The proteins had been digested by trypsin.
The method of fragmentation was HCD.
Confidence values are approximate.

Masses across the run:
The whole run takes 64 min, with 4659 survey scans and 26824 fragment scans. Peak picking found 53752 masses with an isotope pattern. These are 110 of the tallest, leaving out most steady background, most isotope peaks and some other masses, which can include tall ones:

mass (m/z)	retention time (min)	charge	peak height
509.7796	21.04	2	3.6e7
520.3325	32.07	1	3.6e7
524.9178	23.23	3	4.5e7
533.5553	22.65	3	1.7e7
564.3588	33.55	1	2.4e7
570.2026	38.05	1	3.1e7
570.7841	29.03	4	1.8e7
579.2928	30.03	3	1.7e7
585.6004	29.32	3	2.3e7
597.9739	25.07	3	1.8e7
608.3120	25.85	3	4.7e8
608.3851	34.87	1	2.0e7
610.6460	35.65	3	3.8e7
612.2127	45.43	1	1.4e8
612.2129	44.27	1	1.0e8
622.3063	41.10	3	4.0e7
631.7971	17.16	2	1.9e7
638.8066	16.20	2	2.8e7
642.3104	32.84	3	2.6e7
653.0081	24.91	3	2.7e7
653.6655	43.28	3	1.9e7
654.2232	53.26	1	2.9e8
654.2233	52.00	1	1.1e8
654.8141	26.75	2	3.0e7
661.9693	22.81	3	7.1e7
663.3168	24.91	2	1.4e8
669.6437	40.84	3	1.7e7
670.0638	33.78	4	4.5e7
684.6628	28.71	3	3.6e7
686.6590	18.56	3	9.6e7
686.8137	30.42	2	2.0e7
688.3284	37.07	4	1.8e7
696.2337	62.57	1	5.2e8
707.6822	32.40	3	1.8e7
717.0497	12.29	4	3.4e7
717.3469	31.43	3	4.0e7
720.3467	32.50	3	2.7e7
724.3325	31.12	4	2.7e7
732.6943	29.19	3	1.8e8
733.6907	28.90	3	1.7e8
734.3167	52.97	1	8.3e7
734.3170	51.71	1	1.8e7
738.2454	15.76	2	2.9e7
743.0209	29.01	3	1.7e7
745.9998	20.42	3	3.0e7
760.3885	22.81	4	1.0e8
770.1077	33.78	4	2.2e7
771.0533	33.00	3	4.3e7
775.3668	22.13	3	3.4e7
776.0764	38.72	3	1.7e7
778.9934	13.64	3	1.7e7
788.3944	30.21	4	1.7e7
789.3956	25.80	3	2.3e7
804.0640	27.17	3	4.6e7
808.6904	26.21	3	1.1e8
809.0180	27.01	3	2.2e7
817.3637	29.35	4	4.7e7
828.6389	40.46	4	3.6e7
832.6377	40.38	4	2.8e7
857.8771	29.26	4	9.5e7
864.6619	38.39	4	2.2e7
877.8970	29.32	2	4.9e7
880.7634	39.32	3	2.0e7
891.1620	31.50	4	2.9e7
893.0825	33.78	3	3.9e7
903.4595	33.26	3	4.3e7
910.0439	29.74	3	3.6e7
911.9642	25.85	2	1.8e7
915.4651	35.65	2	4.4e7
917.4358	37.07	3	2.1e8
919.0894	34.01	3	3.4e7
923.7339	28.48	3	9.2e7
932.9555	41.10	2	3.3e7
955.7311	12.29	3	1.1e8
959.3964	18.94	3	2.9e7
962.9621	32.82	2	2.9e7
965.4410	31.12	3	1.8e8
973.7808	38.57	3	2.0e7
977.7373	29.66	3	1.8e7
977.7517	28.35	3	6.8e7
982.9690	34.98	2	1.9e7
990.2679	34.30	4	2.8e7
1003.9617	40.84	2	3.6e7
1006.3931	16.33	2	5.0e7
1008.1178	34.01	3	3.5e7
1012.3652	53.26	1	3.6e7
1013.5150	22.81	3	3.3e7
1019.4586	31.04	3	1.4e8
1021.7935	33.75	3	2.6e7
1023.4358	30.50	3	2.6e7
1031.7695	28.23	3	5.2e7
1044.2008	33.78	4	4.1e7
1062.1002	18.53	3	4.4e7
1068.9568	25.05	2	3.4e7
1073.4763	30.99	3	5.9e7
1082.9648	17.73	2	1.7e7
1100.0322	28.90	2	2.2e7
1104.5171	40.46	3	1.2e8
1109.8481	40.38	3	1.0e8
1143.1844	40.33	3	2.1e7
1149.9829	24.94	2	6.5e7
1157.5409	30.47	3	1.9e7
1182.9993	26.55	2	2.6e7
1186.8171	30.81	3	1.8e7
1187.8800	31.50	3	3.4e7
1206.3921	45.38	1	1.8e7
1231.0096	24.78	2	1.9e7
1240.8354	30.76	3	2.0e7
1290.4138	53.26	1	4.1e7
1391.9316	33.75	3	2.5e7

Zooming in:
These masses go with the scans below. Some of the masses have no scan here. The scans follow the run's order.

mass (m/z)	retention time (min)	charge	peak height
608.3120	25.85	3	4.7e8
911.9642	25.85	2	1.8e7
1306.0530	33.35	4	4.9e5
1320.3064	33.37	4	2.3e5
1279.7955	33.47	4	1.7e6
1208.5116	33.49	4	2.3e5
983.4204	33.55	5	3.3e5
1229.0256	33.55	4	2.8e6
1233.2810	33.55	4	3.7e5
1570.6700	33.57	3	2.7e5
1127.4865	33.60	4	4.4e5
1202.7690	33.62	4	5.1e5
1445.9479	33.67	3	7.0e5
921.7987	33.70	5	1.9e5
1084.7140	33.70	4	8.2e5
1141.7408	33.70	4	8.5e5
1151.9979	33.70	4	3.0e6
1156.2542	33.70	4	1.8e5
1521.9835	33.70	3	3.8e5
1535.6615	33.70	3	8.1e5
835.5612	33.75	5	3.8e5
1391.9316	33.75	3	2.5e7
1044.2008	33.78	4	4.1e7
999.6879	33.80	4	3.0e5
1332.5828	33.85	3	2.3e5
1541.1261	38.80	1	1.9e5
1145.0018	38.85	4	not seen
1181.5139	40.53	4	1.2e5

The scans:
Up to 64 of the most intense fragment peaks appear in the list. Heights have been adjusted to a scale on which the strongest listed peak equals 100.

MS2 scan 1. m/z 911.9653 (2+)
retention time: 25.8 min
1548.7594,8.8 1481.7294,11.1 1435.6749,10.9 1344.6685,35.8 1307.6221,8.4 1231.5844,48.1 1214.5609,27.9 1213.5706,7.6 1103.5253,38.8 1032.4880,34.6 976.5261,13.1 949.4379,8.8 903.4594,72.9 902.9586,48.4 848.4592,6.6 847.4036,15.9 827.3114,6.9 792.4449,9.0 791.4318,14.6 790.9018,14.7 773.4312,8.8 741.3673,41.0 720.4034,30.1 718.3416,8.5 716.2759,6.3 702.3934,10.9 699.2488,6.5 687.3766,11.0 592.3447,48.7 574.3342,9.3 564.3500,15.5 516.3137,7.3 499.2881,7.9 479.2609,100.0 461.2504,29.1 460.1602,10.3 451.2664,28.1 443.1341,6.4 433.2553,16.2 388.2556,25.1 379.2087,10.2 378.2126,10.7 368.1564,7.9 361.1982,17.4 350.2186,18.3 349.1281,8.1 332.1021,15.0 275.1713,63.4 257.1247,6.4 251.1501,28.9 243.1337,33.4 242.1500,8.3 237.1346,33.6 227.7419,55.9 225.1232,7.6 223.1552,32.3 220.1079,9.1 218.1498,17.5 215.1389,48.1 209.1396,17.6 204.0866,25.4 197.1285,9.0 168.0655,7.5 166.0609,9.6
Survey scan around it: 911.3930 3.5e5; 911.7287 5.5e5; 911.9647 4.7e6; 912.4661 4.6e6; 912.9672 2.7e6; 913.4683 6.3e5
Interpreted peaks: 218.1498: y2 +AK; 275.1713: y3 +G; 388.2556: y4 +I; 516.3137: y5 +Q; 687.3766: y7 +GN; 847.4036: y8 +C(cam); 1032.4880: y10 +GQ; 1103.5253: y11 +A; 1231.5844: y12 +Q; 1344.6685: y13 +I; 1481.7294: y14 +H; 741.3673: y14^2; 790.9018: y15^2 +V; 243.1337: b2 +EI; 479.2609: b4 +VH; 592.3447: b5 +I; 720.4034: b6 +Q; 848.4592: b8 +AG; 976.5261: b9 +Q; 1307.6221: b12 +C(cam)GN; 1435.6749: b13 +Q; 718.3416: b13^2; 1548.7594: b14 +I; 499.2881: y5-NH3; 1214.5609: y12-NH3; 225.1232: b2-H2O; 461.2504: b4-H2O; 574.3342: b5-H2O; 702.3934: b6-H2O; 773.4312: b7-H2O; 215.1389: a2; 451.2664: a4; 564.3500: a5; 902.9586: precursor-H2O^2; 903.4594: precursor-NH3^2; 209.1396: int(VH-CO); 223.1552: int(HI-CO); 237.1346: int(VH); 242.1500: int(IQ); 251.1501: int(HI); 257.1247: int(QAG); 332.1021: int(C(cam)GN); 350.2186: int(IVH); 379.2087: int(HIQ); 460.1602: int(QC(cam)GN)
Best match: EIVHIQAGQC(cam)GNQIGAK (50%); or EIVHLQAGQC(cam)GNQIGAK (50%)

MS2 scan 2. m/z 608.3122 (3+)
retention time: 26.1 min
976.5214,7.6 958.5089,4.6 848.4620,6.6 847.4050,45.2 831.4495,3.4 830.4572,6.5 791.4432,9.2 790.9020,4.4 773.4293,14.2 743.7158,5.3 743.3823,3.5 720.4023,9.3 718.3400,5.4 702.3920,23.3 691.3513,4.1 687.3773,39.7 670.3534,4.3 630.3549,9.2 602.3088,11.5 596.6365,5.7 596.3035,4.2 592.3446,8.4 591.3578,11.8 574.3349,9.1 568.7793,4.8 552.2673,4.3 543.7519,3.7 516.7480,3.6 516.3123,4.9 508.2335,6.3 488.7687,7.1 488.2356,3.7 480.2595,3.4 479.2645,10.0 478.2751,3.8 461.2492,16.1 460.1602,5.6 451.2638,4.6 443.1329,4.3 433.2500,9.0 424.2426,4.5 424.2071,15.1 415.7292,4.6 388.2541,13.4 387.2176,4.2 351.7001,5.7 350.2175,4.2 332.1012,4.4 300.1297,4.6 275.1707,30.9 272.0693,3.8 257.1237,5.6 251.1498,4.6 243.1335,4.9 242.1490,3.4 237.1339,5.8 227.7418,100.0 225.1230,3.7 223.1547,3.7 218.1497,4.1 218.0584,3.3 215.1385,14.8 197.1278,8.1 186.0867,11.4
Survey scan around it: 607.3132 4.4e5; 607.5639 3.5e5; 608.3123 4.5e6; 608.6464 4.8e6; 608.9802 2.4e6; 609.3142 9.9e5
Interpreted peaks: 218.1497: y2 +AK; 275.1707: y3 +G; 388.2541: y4 +I; 516.3123: y5 +Q; 630.3549: y6 +N; 687.3773: y7 +G; 847.4050: y8 +C(cam); 424.2071: y8^2; 488.2356: y9^2 +Q; 516.7480: y10^2 +G; 552.2673: y11^2 +A; 790.9020: y15^2; 243.1335: b2 +EI; 479.2645: b4 +VH; 592.3446: b5 +I; 720.4023: b6 +Q; 791.4432: b7 +A; 848.4620: b8 +G; 976.5214: b9 +Q; 488.7687: b9^2; 568.7793: b10^2 +C(cam); 718.3400: b13^2 +GNQ; 670.3534: y7-NH3; 508.2335: y10-NH3^2; 543.7519: y11-NH3^2; 225.1230: b2-H2O; 461.2492: b4-H2O; 574.3349: b5-H2O; 702.3920: b6-H2O; 351.7001: b6-H2O^2; 773.4293: b7-H2O; 387.2176: b7-H2O^2; 830.4572: b8-H2O; 415.7292: b8-H2O^2; 958.5089: b9-H2O; 215.1385: a2; 451.2638: a4; 602.3088: precursor-H2O^3; 186.0867: int(GQ); 218.0584: int(C(cam)G); 223.1547: int(HI-CO); 237.1339: int(VH); 242.1490: int(IQ); 251.1498: int(HI); 257.1237: int(QAG); 300.1297: int(GNQ); 332.1012: int(C(cam)GN); 350.2175: int(IVH); 460.1602: int(QC(cam)GN); 478.2751: int(VHIQ)
Best match: EIVHIQAGQC(cam)GNQIGAK (50%); or EIVHLQAGQC(cam)GNQIGAK (50%)

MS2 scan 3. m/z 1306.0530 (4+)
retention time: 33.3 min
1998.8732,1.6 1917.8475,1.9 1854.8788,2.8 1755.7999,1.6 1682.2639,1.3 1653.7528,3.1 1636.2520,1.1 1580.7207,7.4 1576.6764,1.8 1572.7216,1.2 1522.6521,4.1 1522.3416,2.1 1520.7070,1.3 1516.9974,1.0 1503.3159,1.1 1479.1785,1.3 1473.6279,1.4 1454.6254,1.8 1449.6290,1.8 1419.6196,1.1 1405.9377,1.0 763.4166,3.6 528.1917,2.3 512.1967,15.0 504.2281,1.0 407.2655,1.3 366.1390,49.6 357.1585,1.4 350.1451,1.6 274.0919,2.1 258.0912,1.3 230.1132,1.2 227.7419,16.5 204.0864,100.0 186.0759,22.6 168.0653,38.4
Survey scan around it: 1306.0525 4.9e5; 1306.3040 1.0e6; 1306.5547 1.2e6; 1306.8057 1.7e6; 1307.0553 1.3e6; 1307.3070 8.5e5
Interpreted peaks: -
Best match: no peptide assigned

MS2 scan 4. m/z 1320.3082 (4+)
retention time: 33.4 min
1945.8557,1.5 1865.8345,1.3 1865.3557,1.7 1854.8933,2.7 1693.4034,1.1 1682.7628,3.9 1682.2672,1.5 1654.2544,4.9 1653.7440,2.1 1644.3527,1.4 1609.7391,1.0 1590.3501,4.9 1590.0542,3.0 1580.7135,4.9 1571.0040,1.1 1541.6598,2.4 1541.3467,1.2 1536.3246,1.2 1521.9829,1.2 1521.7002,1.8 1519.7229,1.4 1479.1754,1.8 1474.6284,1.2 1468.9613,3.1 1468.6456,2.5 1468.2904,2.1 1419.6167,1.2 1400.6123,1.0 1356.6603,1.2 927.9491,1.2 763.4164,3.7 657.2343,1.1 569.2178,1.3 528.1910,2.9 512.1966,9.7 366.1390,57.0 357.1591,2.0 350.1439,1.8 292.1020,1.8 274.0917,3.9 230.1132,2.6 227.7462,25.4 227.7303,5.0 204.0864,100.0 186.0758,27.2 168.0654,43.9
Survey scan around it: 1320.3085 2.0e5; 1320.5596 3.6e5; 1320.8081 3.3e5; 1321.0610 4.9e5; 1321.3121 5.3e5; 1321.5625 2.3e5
Interpreted peaks: -
Best match: no reliable match

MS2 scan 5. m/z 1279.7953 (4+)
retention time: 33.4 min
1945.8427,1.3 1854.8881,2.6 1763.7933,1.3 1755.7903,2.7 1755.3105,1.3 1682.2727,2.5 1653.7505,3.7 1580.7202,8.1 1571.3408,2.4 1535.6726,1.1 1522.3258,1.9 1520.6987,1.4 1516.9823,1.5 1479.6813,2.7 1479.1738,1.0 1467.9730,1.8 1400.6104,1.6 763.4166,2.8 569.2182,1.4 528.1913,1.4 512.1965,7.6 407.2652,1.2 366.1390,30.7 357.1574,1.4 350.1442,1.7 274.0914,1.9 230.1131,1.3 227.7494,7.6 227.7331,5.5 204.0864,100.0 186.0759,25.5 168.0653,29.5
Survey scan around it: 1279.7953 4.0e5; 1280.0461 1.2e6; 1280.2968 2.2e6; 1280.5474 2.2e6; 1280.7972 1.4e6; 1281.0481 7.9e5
Interpreted peaks: -
Best match: not identified

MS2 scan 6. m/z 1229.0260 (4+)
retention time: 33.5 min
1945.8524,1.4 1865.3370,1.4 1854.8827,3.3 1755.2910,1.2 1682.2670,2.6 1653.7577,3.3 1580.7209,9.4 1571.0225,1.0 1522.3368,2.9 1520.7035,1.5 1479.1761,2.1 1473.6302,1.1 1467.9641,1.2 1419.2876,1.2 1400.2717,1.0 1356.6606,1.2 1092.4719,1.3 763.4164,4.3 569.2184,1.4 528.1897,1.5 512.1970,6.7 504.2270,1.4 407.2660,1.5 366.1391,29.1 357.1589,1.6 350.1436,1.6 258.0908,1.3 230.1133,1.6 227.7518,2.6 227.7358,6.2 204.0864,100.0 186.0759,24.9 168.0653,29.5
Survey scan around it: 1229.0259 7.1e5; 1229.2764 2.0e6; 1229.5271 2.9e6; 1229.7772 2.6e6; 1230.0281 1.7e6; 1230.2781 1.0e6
Interpreted peaks: -
Best match: unknown

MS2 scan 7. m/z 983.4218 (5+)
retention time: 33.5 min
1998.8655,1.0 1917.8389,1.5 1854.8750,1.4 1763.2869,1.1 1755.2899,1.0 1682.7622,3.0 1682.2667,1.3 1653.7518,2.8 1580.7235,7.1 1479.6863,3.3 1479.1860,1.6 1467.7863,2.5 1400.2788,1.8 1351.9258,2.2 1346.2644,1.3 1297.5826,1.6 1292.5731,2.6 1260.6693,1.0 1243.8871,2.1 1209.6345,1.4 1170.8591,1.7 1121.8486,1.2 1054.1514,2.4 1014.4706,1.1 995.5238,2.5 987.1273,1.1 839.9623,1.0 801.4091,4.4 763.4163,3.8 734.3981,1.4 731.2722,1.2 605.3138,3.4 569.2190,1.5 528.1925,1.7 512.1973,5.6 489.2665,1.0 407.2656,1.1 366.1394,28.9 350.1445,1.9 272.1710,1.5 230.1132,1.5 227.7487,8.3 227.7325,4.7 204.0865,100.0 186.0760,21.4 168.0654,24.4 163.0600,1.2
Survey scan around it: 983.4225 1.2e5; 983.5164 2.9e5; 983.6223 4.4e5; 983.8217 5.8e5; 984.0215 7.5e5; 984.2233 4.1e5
Interpreted peaks: -
Best match: unidentified

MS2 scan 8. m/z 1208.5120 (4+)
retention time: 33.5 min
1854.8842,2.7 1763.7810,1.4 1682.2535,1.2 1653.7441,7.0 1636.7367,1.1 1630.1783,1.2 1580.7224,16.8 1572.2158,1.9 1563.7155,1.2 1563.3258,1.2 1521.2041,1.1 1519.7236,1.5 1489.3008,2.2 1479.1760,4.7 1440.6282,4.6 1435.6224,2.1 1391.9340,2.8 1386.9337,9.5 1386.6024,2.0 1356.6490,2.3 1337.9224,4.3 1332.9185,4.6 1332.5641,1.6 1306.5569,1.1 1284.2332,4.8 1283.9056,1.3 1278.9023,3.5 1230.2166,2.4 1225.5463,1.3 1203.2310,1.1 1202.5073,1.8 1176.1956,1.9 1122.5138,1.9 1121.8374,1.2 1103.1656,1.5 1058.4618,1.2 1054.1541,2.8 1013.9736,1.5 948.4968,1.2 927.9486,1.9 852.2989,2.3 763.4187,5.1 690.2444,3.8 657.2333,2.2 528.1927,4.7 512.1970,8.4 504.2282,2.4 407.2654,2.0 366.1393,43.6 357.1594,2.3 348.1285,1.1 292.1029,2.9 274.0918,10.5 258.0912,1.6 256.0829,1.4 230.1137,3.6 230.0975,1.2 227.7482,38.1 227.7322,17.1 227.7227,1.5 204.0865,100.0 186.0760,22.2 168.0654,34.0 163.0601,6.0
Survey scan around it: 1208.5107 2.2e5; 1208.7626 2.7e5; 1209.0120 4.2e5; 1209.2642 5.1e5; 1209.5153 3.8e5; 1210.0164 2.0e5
Interpreted peaks: 407.2654: y3 +FIK; 763.4187: y6 +PC(cam)V; 948.4968: y8 +GQ; 1519.7236: y13; 1854.8842: y16 +PTH; 927.9486: y16^2; 1013.9736: y18^2 +GD; 230.1137: b2 +TQ; 168.0654: oxonium HexNAc-2H2O; 186.0760: oxonium HexNAc-H2O; 204.0865: oxonium HexNAc; 366.1393: oxonium HexHexNAc; 512.1970: oxonium HexHexNAcFuc; 528.1927: oxonium Hex2HexNAc; 1054.1541: Y1^3; 1121.8374: Y2^3; 1283.9056: Y5^3; 1479.1760: Y0^2; 1580.7224: Y1^2; 1653.7441: Y1+Fuc^2; 1682.2535: Y2^2; 230.0975: int(PC(cam)-CO); 258.0912: int(PC(cam)); 357.1594: int(PC(cam)V); 504.2282: int(PC(cam)VF); 1284.2332: Y5^3 13C
Best match: TQLGNC(cam)SGIGDPTHYGYSTGQPC(cam)VFIK plus an N-glycan near 1874 Da; its composition is open (90%)

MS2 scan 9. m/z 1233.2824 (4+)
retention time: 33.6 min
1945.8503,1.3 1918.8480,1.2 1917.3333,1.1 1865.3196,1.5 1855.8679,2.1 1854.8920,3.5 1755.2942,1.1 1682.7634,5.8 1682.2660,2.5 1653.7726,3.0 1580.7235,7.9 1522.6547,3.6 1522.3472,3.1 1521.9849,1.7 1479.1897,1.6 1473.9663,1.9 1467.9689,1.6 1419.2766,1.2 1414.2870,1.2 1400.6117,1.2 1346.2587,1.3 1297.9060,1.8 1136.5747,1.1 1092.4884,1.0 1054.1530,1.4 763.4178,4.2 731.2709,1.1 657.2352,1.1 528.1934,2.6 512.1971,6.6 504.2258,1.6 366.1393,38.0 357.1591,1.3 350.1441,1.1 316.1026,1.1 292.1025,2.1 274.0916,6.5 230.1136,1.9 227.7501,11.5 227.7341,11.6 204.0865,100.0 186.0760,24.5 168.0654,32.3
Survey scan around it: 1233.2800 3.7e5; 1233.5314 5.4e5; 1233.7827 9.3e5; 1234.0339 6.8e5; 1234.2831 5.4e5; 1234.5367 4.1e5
Interpreted peaks: -
Best match: unknown

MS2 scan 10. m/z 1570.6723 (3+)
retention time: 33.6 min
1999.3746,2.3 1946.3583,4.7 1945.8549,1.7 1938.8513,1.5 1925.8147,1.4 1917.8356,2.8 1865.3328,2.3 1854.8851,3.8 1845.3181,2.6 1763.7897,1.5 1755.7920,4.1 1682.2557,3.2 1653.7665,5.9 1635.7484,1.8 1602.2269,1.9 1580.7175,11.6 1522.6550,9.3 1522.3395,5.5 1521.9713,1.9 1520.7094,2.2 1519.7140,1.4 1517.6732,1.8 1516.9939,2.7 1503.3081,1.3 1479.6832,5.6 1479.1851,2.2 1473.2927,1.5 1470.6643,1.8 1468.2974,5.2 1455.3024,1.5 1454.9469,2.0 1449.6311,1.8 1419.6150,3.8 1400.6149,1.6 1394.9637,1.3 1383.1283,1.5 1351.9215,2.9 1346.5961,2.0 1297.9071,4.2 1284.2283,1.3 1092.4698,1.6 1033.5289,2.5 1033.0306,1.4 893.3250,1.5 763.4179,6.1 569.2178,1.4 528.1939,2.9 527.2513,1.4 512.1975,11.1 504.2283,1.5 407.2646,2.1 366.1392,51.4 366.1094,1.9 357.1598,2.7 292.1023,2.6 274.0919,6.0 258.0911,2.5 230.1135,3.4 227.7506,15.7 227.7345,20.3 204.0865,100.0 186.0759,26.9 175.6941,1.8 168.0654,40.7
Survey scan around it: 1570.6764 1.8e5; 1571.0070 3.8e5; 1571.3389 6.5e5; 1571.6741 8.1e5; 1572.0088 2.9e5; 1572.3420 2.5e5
Interpreted peaks: -
Best match: no confident match

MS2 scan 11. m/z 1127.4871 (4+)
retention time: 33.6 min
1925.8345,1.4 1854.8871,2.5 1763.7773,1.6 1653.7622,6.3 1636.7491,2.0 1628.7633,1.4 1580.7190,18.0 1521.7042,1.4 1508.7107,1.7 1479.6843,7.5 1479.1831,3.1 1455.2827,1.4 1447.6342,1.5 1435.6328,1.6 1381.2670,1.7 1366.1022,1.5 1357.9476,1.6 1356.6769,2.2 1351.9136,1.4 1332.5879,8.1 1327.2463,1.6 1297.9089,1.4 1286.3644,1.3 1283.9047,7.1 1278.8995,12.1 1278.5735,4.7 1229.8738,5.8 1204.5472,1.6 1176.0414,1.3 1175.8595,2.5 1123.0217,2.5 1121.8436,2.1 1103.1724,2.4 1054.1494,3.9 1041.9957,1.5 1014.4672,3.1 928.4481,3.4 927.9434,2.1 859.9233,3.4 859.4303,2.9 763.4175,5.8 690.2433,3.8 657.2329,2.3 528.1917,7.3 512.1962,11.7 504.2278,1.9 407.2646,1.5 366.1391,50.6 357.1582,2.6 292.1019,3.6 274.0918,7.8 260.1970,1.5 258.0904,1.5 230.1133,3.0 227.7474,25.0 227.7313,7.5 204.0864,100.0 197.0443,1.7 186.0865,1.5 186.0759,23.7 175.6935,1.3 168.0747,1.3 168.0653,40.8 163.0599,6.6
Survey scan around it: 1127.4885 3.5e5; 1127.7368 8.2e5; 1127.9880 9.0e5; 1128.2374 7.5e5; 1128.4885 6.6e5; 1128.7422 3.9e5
Interpreted peaks: 260.1970: y2 +IK; 407.2646: y3 +F; 763.4175: y6 +PC(cam)V; 1854.8871: y16; 927.9434: y16^2; 230.1133: b2 +TQ; 168.0653: oxonium HexNAc-2H2O; 186.0759: oxonium HexNAc-H2O; 204.0864: oxonium HexNAc; 366.1391: oxonium HexHexNAc; 512.1962: oxonium HexHexNAcFuc; 528.1917: oxonium Hex2HexNAc; 1054.1494: Y1^3; 1121.8436: Y2^3; 1175.8595: Y3^3; 1229.8738: Y4^3; 1283.9047: Y5^3; 1479.1831: Y0^2; 1580.7190: Y1^2; 1653.7622: Y1+Fuc^2; 186.0865: int(GQ); 258.0904: int(PC(cam)); 357.1582: int(PC(cam)V); 504.2278: int(PC(cam)VF); 928.4481: y16^2 13C; 1479.6843: Y0^2 13C
Best match: TQLGNC(cam)SGIGDPTHYGYSTGQPC(cam)VFIK, glycosylated (about 1550 Da of glycan, composition uncertain) (90%)

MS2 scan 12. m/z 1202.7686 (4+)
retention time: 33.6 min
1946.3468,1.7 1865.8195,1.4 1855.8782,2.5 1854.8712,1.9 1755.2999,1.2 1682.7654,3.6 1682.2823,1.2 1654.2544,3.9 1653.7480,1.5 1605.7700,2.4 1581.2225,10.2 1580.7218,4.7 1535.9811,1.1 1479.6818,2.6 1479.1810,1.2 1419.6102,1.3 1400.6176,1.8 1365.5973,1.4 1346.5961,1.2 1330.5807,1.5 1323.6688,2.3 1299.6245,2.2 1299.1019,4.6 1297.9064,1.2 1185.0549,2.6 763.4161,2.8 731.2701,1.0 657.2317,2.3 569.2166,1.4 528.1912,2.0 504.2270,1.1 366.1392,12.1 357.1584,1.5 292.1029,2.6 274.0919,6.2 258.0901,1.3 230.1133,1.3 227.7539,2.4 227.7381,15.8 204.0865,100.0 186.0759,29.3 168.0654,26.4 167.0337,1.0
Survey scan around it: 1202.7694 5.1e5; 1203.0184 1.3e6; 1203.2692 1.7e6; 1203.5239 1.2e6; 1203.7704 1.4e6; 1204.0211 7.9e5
Interpreted peaks: -
Best match: unknown

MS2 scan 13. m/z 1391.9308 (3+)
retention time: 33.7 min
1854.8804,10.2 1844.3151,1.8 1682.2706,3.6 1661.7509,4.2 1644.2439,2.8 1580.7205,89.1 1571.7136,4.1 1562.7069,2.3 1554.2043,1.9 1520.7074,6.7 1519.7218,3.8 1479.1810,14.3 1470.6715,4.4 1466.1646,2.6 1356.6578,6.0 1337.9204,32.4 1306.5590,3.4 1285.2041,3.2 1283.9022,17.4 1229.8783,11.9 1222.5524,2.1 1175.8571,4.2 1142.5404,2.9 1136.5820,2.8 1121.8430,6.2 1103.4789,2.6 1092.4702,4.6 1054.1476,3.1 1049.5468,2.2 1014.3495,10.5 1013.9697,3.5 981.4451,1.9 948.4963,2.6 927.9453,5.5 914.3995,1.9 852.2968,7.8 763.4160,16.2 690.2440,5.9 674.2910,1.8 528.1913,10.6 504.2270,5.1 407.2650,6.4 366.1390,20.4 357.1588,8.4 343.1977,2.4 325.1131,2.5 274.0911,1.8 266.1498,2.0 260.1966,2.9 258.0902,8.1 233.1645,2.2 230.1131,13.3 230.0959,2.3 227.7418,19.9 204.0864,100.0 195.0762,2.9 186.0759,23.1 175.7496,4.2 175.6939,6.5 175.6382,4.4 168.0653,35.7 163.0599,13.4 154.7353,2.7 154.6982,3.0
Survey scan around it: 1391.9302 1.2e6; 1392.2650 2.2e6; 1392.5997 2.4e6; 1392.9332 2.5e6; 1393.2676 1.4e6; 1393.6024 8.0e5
Interpreted peaks: 260.1966: y2 +IK; 407.2650: y3 +F; 763.4160: y6 +PC(cam)V; 948.4963: y8 +GQ; 1049.5468: y9 +T; 1136.5820: y10 +S; 1356.6578: y12 +GY; 1519.7218: y13 +Y; 1854.8804: y16 +PTH; 927.9453: y16^2; 1013.9697: y18^2 +GD; 1142.5404: y21^2 +SGI; 1222.5524: y22^2 +C(cam); 230.1131: b2 +TQ; 343.1977: b3 +L; 674.2910: b6 +GNC(cam); 1103.4789: b11; 914.3995: b9-NH3; 168.0653: oxonium HexNAc-2H2O; 186.0759: oxonium HexNAc-H2O; 204.0864: oxonium HexNAc; 366.1390: oxonium HexHexNAc; 528.1913: oxonium Hex2HexNAc; 1054.1476: Y1^3; 1121.8430: Y2^3; 1175.8571: Y3^3; 1229.8783: Y4^3; 1283.9022: Y5^3; 1479.1810: Y0^2; 1580.7205: Y1^2; 1682.2706: Y2^2; 1844.3151: Y4^2; 230.0959: int(PC(cam)-CO); 258.0902: int(PC(cam)); 357.1588: int(PC(cam)V); 504.2270: int(PC(cam)VF)
Best match: TQLGN(HexNAc2Hex5)C(cam)SGIGDPTHYGYSTGQPC(cam)VFIK (90%)

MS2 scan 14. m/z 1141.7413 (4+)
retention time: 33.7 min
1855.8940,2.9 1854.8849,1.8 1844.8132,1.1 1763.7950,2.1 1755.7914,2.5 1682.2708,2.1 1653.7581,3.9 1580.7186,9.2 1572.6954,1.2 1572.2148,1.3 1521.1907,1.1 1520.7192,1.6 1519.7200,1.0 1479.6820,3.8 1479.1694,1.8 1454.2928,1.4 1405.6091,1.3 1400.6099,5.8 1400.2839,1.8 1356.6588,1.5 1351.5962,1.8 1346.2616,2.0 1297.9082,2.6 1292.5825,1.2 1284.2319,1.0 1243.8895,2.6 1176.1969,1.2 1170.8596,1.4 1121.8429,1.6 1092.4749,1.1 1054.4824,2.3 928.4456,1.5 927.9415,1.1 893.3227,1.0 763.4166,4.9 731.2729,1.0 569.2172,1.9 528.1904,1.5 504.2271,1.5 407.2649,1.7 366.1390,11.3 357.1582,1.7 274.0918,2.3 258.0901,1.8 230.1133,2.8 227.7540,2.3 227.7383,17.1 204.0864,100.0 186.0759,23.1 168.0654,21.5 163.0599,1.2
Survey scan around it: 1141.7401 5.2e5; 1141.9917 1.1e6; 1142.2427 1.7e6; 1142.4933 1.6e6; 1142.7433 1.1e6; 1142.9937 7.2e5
Interpreted peaks: 407.2649: y3 +FIK; 763.4166: y6 +PC(cam)V; 1356.6588: y12; 1519.7200: y13 +Y; 1854.8849: y16 +PTH; 927.9415: y16^2; 230.1133: b2 +TQ; 168.0654: oxonium HexNAc-2H2O; 186.0759: oxonium HexNAc-H2O; 204.0864: oxonium HexNAc; 366.1390: oxonium HexHexNAc; 528.1904: oxonium Hex2HexNAc; 1121.8429: Y2^3; 1479.1694: Y0^2; 1580.7186: Y1^2; 1653.7581: Y1+Fuc^2; 1682.2708: Y2^2; 258.0901: int(PC(cam)); 357.1582: int(PC(cam)V); 504.2271: int(PC(cam)VF); 928.4456: y16^2 13C; 1479.6820: Y0^2 13C; 1520.7192: y13 13C; 1855.8940: y16 13C
Best match: TQLGN(HexNAc4Hex4Fuc1)C(cam)SGIGDPTHYGYSTGQPC(cam)VFIK (90%)

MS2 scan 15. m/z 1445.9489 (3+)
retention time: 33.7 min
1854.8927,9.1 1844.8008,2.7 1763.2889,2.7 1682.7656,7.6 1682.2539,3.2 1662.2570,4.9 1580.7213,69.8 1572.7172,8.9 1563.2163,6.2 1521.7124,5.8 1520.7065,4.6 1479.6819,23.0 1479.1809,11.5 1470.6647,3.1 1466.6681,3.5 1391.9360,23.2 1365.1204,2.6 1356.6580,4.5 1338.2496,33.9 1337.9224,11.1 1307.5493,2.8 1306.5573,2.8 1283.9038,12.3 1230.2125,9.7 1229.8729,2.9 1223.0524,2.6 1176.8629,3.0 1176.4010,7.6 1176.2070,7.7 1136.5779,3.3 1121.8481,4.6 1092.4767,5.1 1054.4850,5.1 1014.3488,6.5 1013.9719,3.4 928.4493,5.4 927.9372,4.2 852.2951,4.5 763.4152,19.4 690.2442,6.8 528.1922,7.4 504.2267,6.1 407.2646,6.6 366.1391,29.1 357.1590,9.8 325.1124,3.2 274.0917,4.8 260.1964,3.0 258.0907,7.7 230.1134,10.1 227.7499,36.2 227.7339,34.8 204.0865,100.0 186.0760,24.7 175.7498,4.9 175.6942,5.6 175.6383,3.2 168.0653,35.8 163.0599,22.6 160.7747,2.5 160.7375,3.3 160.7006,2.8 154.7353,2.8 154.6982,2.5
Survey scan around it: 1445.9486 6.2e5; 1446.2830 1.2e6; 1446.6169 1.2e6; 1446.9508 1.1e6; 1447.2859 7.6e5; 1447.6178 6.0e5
Interpreted peaks: 260.1964: y2 +IK; 407.2646: y3 +F; 763.4152: y6 +PC(cam)V; 1136.5779: y10; 1356.6580: y12 +GY; 1854.8927: y16; 927.9372: y16^2; 1013.9719: y18^2 +GD; 230.1134: b2 +TQ; 168.0653: oxonium HexNAc-2H2O; 186.0760: oxonium HexNAc-H2O; 204.0865: oxonium HexNAc; 366.1391: oxonium HexHexNAc; 528.1922: oxonium Hex2HexNAc; 1121.8481: Y2^3; 1229.8729: Y4^3; 1283.9038: Y5^3; 1479.1809: Y0^2; 1580.7213: Y1^2; 1682.2539: Y2^2; 1763.2889: Y3^2; 258.0907: int(PC(cam)); 357.1590: int(PC(cam)V); 504.2267: int(PC(cam)VF); 1230.2125: Y4^3 13C; 1479.6819: Y0^2 13C; 1682.7656: Y2^2 13C
Best match: TQLGNC(cam)SGIGDPTHYGYSTGQPC(cam)VFIK plus an N-glycan near 1378 Da; its composition is open (90%)

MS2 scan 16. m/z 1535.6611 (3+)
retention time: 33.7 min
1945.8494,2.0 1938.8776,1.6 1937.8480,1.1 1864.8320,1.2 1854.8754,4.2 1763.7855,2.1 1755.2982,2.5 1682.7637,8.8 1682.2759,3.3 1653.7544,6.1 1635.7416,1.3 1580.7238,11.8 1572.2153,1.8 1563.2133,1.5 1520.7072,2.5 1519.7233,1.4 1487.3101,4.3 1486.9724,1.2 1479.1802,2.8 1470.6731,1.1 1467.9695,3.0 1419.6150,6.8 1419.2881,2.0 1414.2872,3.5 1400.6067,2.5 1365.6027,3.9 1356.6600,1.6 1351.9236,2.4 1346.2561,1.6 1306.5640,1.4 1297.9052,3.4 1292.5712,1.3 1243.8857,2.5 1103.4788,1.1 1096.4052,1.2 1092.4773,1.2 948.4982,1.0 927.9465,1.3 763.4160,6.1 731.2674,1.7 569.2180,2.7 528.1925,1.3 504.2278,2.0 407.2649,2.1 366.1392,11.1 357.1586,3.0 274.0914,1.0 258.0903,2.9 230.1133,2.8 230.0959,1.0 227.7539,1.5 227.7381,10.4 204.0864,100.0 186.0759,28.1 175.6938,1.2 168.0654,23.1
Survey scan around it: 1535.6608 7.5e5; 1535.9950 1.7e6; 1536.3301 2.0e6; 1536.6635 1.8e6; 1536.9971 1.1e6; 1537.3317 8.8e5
Interpreted peaks: 407.2649: y3 +FIK; 763.4160: y6 +PC(cam)V; 948.4982: y8 +GQ; 1356.6600: y12; 1519.7233: y13 +Y; 1854.8754: y16 +PTH; 927.9465: y16^2; 230.1133: b2 +TQ; 1103.4788: b11; 168.0654: oxonium HexNAc-2H2O; 186.0759: oxonium HexNAc-H2O; 204.0864: oxonium HexNAc; 366.1392: oxonium HexHexNAc; 528.1925: oxonium Hex2HexNAc; 1479.1802: Y0^2; 1580.7238: Y1^2; 1653.7544: Y1+Fuc^2; 1755.2982: Y2+Fuc^2; 230.0959: int(PC(cam)-CO); 258.0903: int(PC(cam)); 357.1586: int(PC(cam)V); 504.2278: int(PC(cam)VF)
Best match: TQLGN(HexNAc5Hex3Fuc1)C(cam)SGIGDPTHYGYSTGQPC(cam)VFIK (90%)

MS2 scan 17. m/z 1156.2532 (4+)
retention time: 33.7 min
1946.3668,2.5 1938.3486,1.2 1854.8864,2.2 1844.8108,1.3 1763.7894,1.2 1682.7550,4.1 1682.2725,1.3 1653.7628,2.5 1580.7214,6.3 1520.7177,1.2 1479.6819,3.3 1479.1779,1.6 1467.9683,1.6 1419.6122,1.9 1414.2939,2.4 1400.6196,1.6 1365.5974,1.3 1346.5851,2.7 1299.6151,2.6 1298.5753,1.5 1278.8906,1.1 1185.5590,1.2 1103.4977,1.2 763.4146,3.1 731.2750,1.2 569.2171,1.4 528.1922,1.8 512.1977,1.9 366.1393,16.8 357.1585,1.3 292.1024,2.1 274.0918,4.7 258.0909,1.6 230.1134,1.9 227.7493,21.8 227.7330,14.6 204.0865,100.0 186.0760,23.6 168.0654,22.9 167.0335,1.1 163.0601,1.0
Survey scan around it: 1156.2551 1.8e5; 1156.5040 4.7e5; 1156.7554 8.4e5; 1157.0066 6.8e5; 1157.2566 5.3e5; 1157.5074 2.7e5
Interpreted peaks: -
Best match: unassigned

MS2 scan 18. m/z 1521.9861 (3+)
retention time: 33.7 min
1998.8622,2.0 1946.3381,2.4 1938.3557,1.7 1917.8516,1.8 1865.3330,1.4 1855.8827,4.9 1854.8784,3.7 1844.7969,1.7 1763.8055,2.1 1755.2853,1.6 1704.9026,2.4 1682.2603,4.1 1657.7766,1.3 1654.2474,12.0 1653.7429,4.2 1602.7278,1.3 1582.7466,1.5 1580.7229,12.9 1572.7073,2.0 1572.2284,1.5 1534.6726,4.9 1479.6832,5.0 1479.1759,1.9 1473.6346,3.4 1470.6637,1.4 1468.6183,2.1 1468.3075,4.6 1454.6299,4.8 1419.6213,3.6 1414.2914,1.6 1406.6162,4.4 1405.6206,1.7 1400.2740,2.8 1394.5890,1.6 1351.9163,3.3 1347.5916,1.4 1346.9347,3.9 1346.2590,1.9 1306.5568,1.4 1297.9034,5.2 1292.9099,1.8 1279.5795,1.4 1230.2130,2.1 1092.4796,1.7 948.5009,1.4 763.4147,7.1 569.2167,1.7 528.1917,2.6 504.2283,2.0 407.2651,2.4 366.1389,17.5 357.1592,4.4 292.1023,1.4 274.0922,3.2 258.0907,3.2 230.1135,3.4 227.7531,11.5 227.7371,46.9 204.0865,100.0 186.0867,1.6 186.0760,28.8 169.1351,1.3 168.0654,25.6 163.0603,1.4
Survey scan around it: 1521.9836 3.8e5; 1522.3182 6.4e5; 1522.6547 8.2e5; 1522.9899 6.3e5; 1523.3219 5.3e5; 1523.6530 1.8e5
Interpreted peaks: 407.2651: y3 +FIK; 763.4147: y6 +PC(cam)V; 948.5009: y8 +GQ; 1854.8784: y16; 1279.5795: y23^2; 230.1135: b2 +TQ; 168.0654: oxonium HexNAc-2H2O; 186.0760: oxonium HexNAc-H2O; 204.0865: oxonium HexNAc; 366.1389: oxonium HexHexNAc; 528.1917: oxonium Hex2HexNAc; 1479.1759: Y0^2; 1580.7229: Y1^2; 1653.7429: Y1+Fuc^2; 1682.2603: Y2^2; 1755.2853: Y2+Fuc^2; 186.0867: int(GQ); 258.0907: int(PC(cam)); 357.1592: int(PC(cam)V); 504.2283: int(PC(cam)VF); 1479.6832: Y0^2 13C; 1654.2474: Y1+Fuc^2 13C; 1855.8827: y16 13C
Best match: TQLGNC(cam)SGIGDPTHYGYSTGQPC(cam)VFIK plus an N-glycan near 1607 Da; its composition is open (90%)

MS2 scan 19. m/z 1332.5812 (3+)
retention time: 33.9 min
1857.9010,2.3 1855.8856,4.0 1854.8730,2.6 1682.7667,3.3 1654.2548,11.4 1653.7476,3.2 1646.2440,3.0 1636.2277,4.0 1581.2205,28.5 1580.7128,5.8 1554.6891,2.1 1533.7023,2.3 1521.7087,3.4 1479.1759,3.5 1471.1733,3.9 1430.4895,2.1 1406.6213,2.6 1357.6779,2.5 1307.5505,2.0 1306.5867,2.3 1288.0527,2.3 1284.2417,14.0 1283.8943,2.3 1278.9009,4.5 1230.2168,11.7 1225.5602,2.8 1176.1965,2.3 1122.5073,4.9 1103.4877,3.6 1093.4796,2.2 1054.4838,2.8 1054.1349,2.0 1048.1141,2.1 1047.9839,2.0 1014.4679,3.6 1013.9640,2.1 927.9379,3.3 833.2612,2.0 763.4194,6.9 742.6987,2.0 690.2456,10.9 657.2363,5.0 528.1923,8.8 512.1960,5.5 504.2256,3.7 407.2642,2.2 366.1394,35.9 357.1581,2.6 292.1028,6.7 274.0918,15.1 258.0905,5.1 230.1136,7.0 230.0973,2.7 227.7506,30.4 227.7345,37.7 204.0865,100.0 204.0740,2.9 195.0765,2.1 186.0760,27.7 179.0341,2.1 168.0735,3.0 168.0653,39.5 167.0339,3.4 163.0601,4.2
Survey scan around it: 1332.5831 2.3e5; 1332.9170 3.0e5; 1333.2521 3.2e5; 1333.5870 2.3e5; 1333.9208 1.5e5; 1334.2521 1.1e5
Interpreted peaks: -
Best match: unassigned

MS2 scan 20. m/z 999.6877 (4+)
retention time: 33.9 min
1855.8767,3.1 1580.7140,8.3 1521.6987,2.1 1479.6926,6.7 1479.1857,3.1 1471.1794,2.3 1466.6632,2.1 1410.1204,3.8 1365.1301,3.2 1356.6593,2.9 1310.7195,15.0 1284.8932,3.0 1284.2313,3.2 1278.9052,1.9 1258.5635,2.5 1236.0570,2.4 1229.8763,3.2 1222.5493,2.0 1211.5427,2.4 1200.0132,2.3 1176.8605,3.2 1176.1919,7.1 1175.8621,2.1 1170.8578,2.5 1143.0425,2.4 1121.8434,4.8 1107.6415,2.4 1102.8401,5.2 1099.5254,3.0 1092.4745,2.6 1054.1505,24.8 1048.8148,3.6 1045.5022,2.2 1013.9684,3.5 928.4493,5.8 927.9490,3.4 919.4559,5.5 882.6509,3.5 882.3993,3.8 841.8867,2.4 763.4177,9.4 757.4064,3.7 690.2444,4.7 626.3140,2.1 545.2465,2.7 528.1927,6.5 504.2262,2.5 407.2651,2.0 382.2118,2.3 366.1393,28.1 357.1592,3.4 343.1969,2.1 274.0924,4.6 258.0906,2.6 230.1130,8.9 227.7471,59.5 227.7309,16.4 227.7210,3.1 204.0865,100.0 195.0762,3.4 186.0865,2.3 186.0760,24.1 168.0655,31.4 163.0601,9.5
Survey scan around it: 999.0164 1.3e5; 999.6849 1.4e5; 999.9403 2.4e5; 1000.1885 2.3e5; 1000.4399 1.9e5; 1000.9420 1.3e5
Interpreted peaks: 407.2651: y3 +FIK; 763.4177: y6 +PC(cam)V; 382.2118: y6^2; 1356.6593: y12; 927.9490: y16^2; 1013.9684: y18^2 +GD; 1222.5493: y22^2; 230.1130: b2 +TQ; 343.1969: b3 +L; 168.0655: oxonium HexNAc-2H2O; 186.0760: oxonium HexNAc-H2O; 204.0865: oxonium HexNAc; 366.1393: oxonium HexHexNAc; 528.1927: oxonium Hex2HexNAc; 1054.1505: Y1^3; 1102.8401: Y1+Fuc^3; 1121.8434: Y2^3; 1175.8621: Y3^3; 1229.8763: Y4^3; 1479.1857: Y0^2; 1580.7140: Y1^2; 186.0865: int(GQ); 258.0906: int(PC(cam)); 357.1592: int(PC(cam)V); 504.2262: int(PC(cam)VF); 928.4493: y16^2 13C; 1176.1919: Y3^3 13C; 1479.6926: Y0^2 13C
Best match: TQLGN(HexNAc2Hex3Fuc1)C(cam)SGIGDPTHYGYSTGQPC(cam)VFIK (90%)

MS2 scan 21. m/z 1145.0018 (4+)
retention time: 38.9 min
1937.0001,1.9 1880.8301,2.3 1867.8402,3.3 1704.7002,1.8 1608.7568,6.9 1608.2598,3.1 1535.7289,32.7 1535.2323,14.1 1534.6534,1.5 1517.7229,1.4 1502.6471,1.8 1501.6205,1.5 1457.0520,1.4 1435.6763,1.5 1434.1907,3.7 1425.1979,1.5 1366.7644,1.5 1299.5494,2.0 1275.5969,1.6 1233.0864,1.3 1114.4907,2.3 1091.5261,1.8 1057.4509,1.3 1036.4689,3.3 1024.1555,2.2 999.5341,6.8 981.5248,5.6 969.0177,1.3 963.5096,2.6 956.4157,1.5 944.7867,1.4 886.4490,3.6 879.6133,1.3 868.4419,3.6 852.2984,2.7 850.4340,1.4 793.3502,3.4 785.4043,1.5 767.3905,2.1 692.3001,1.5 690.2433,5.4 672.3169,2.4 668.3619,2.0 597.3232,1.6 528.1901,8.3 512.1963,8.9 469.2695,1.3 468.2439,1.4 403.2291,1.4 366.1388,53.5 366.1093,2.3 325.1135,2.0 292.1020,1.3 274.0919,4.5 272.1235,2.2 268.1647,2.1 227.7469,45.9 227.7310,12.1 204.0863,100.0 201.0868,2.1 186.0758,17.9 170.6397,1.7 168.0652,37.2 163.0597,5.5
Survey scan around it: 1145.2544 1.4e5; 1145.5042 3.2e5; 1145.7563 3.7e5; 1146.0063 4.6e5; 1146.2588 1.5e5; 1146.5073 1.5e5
Interpreted peaks: 403.2291: y4; 692.3001: y6 +C(cam)E; 793.3502: y7 +T; 956.4157: y8 +Y; 1057.4509: y9 +T; 1114.4907: y10 +G; 1501.6205: y14; 1867.8402: y18; 201.0868: b2 +AE; 272.1235: b3 +A; 672.3169: b7; 785.4043: b8 +L; 886.4490: b9 +T; 999.5341: b10 +L; 1233.0864: y24-NH3^2; 767.3905: b8-H2O; 868.4419: b9-H2O; 981.5248: b10-H2O; 168.0652: oxonium HexNAc-2H2O; 186.0758: oxonium HexNAc-H2O; 204.0863: oxonium HexNAc; 274.0919: oxonium NeuAc-H2O; 292.1020: oxonium NeuAc; 366.1388: oxonium HexHexNAc; 528.1901: oxonium Hex2HexNAc; 1091.5261: Y2^3; 1535.2323: Y1^2; 268.1647: int(LPG); 1535.7289: Y1^2 13C
Best match: AEALGETLTLPGLVSADNGTYTC(cam)EAANK with an N-glycan of about 1711 Da, composition not settled (90%)

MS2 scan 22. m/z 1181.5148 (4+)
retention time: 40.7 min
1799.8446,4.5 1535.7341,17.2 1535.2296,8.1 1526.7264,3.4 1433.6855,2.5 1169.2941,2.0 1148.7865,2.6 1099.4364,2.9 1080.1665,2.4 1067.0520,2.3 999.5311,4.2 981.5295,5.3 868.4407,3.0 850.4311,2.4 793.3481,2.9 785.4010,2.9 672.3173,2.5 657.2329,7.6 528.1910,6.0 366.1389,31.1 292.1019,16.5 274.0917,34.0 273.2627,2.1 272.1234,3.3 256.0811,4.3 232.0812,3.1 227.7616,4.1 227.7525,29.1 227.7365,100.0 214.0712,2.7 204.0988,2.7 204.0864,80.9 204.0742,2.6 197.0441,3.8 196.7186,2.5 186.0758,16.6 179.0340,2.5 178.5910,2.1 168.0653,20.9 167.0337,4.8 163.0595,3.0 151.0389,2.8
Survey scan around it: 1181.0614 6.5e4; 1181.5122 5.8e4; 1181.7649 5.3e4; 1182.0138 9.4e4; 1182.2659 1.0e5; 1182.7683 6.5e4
Interpreted peaks: -
Best match: no reliable match

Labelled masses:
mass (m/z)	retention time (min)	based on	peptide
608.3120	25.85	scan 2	EIVHIQAGQC(cam)GNQIGAK (I or L uncertain)
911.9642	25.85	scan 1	EIVHIQAGQC(cam)GNQIGAK (I or L uncertain)
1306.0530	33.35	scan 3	unknown
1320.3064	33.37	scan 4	unknown
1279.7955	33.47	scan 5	unknown
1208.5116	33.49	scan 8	TQLGNC(cam)SGIGDPTHYGYSTGQPC(cam)VFIK plus an N-glycan near 1874 Da; its composition is open
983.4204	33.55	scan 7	unknown
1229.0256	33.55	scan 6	unknown
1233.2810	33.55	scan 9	unknown
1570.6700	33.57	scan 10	unknown
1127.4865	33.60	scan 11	TQLGNC(cam)SGIGDPTHYGYSTGQPC(cam)VFIK, glycosylated (about 1550 Da of glycan, composition uncertain)
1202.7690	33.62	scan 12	unknown
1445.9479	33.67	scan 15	TQLGNC(cam)SGIGDPTHYGYSTGQPC(cam)VFIK plus an N-glycan near 1378 Da; its composition is open
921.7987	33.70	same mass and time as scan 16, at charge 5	TQLGN(HexNAc5Hex3Fuc1)C(cam)SGIGDPTHYGYSTGQPC(cam)VFIK
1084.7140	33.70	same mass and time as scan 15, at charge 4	TQLGNC(cam)SGIGDPTHYGYSTGQPC(cam)VFIK, glycosylated (about 1378 Da of glycan, composition uncertain)
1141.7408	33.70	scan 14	TQLGN(HexNAc4Hex4Fuc1)C(cam)SGIGDPTHYGYSTGQPC(cam)VFIK
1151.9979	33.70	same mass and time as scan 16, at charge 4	TQLGN(HexNAc5Hex3Fuc1)C(cam)SGIGDPTHYGYSTGQPC(cam)VFIK
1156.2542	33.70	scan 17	unknown
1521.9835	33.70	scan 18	TQLGNC(cam)SGIGDPTHYGYSTGQPC(cam)VFIK plus an N-glycan near 1607 Da; its composition is open
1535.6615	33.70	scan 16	TQLGN(HexNAc5Hex3Fuc1)C(cam)SGIGDPTHYGYSTGQPC(cam)VFIK
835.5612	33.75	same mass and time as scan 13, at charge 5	TQLGN(HexNAc2Hex5)C(cam)SGIGDPTHYGYSTGQPC(cam)VFIK
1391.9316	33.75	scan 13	TQLGN(HexNAc2Hex5)C(cam)SGIGDPTHYGYSTGQPC(cam)VFIK
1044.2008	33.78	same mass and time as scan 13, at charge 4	TQLGN(HexNAc2Hex5)C(cam)SGIGDPTHYGYSTGQPC(cam)VFIK
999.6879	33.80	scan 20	TQLGN(HexNAc2Hex3Fuc1)C(cam)SGIGDPTHYGYSTGQPC(cam)VFIK
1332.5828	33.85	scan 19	unknown
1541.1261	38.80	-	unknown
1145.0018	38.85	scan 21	AEALGETLTLPGLVSADNGTYTC(cam)EAANK, glycosylated (about 1711 Da of glycan, composition uncertain)
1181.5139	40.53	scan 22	unknown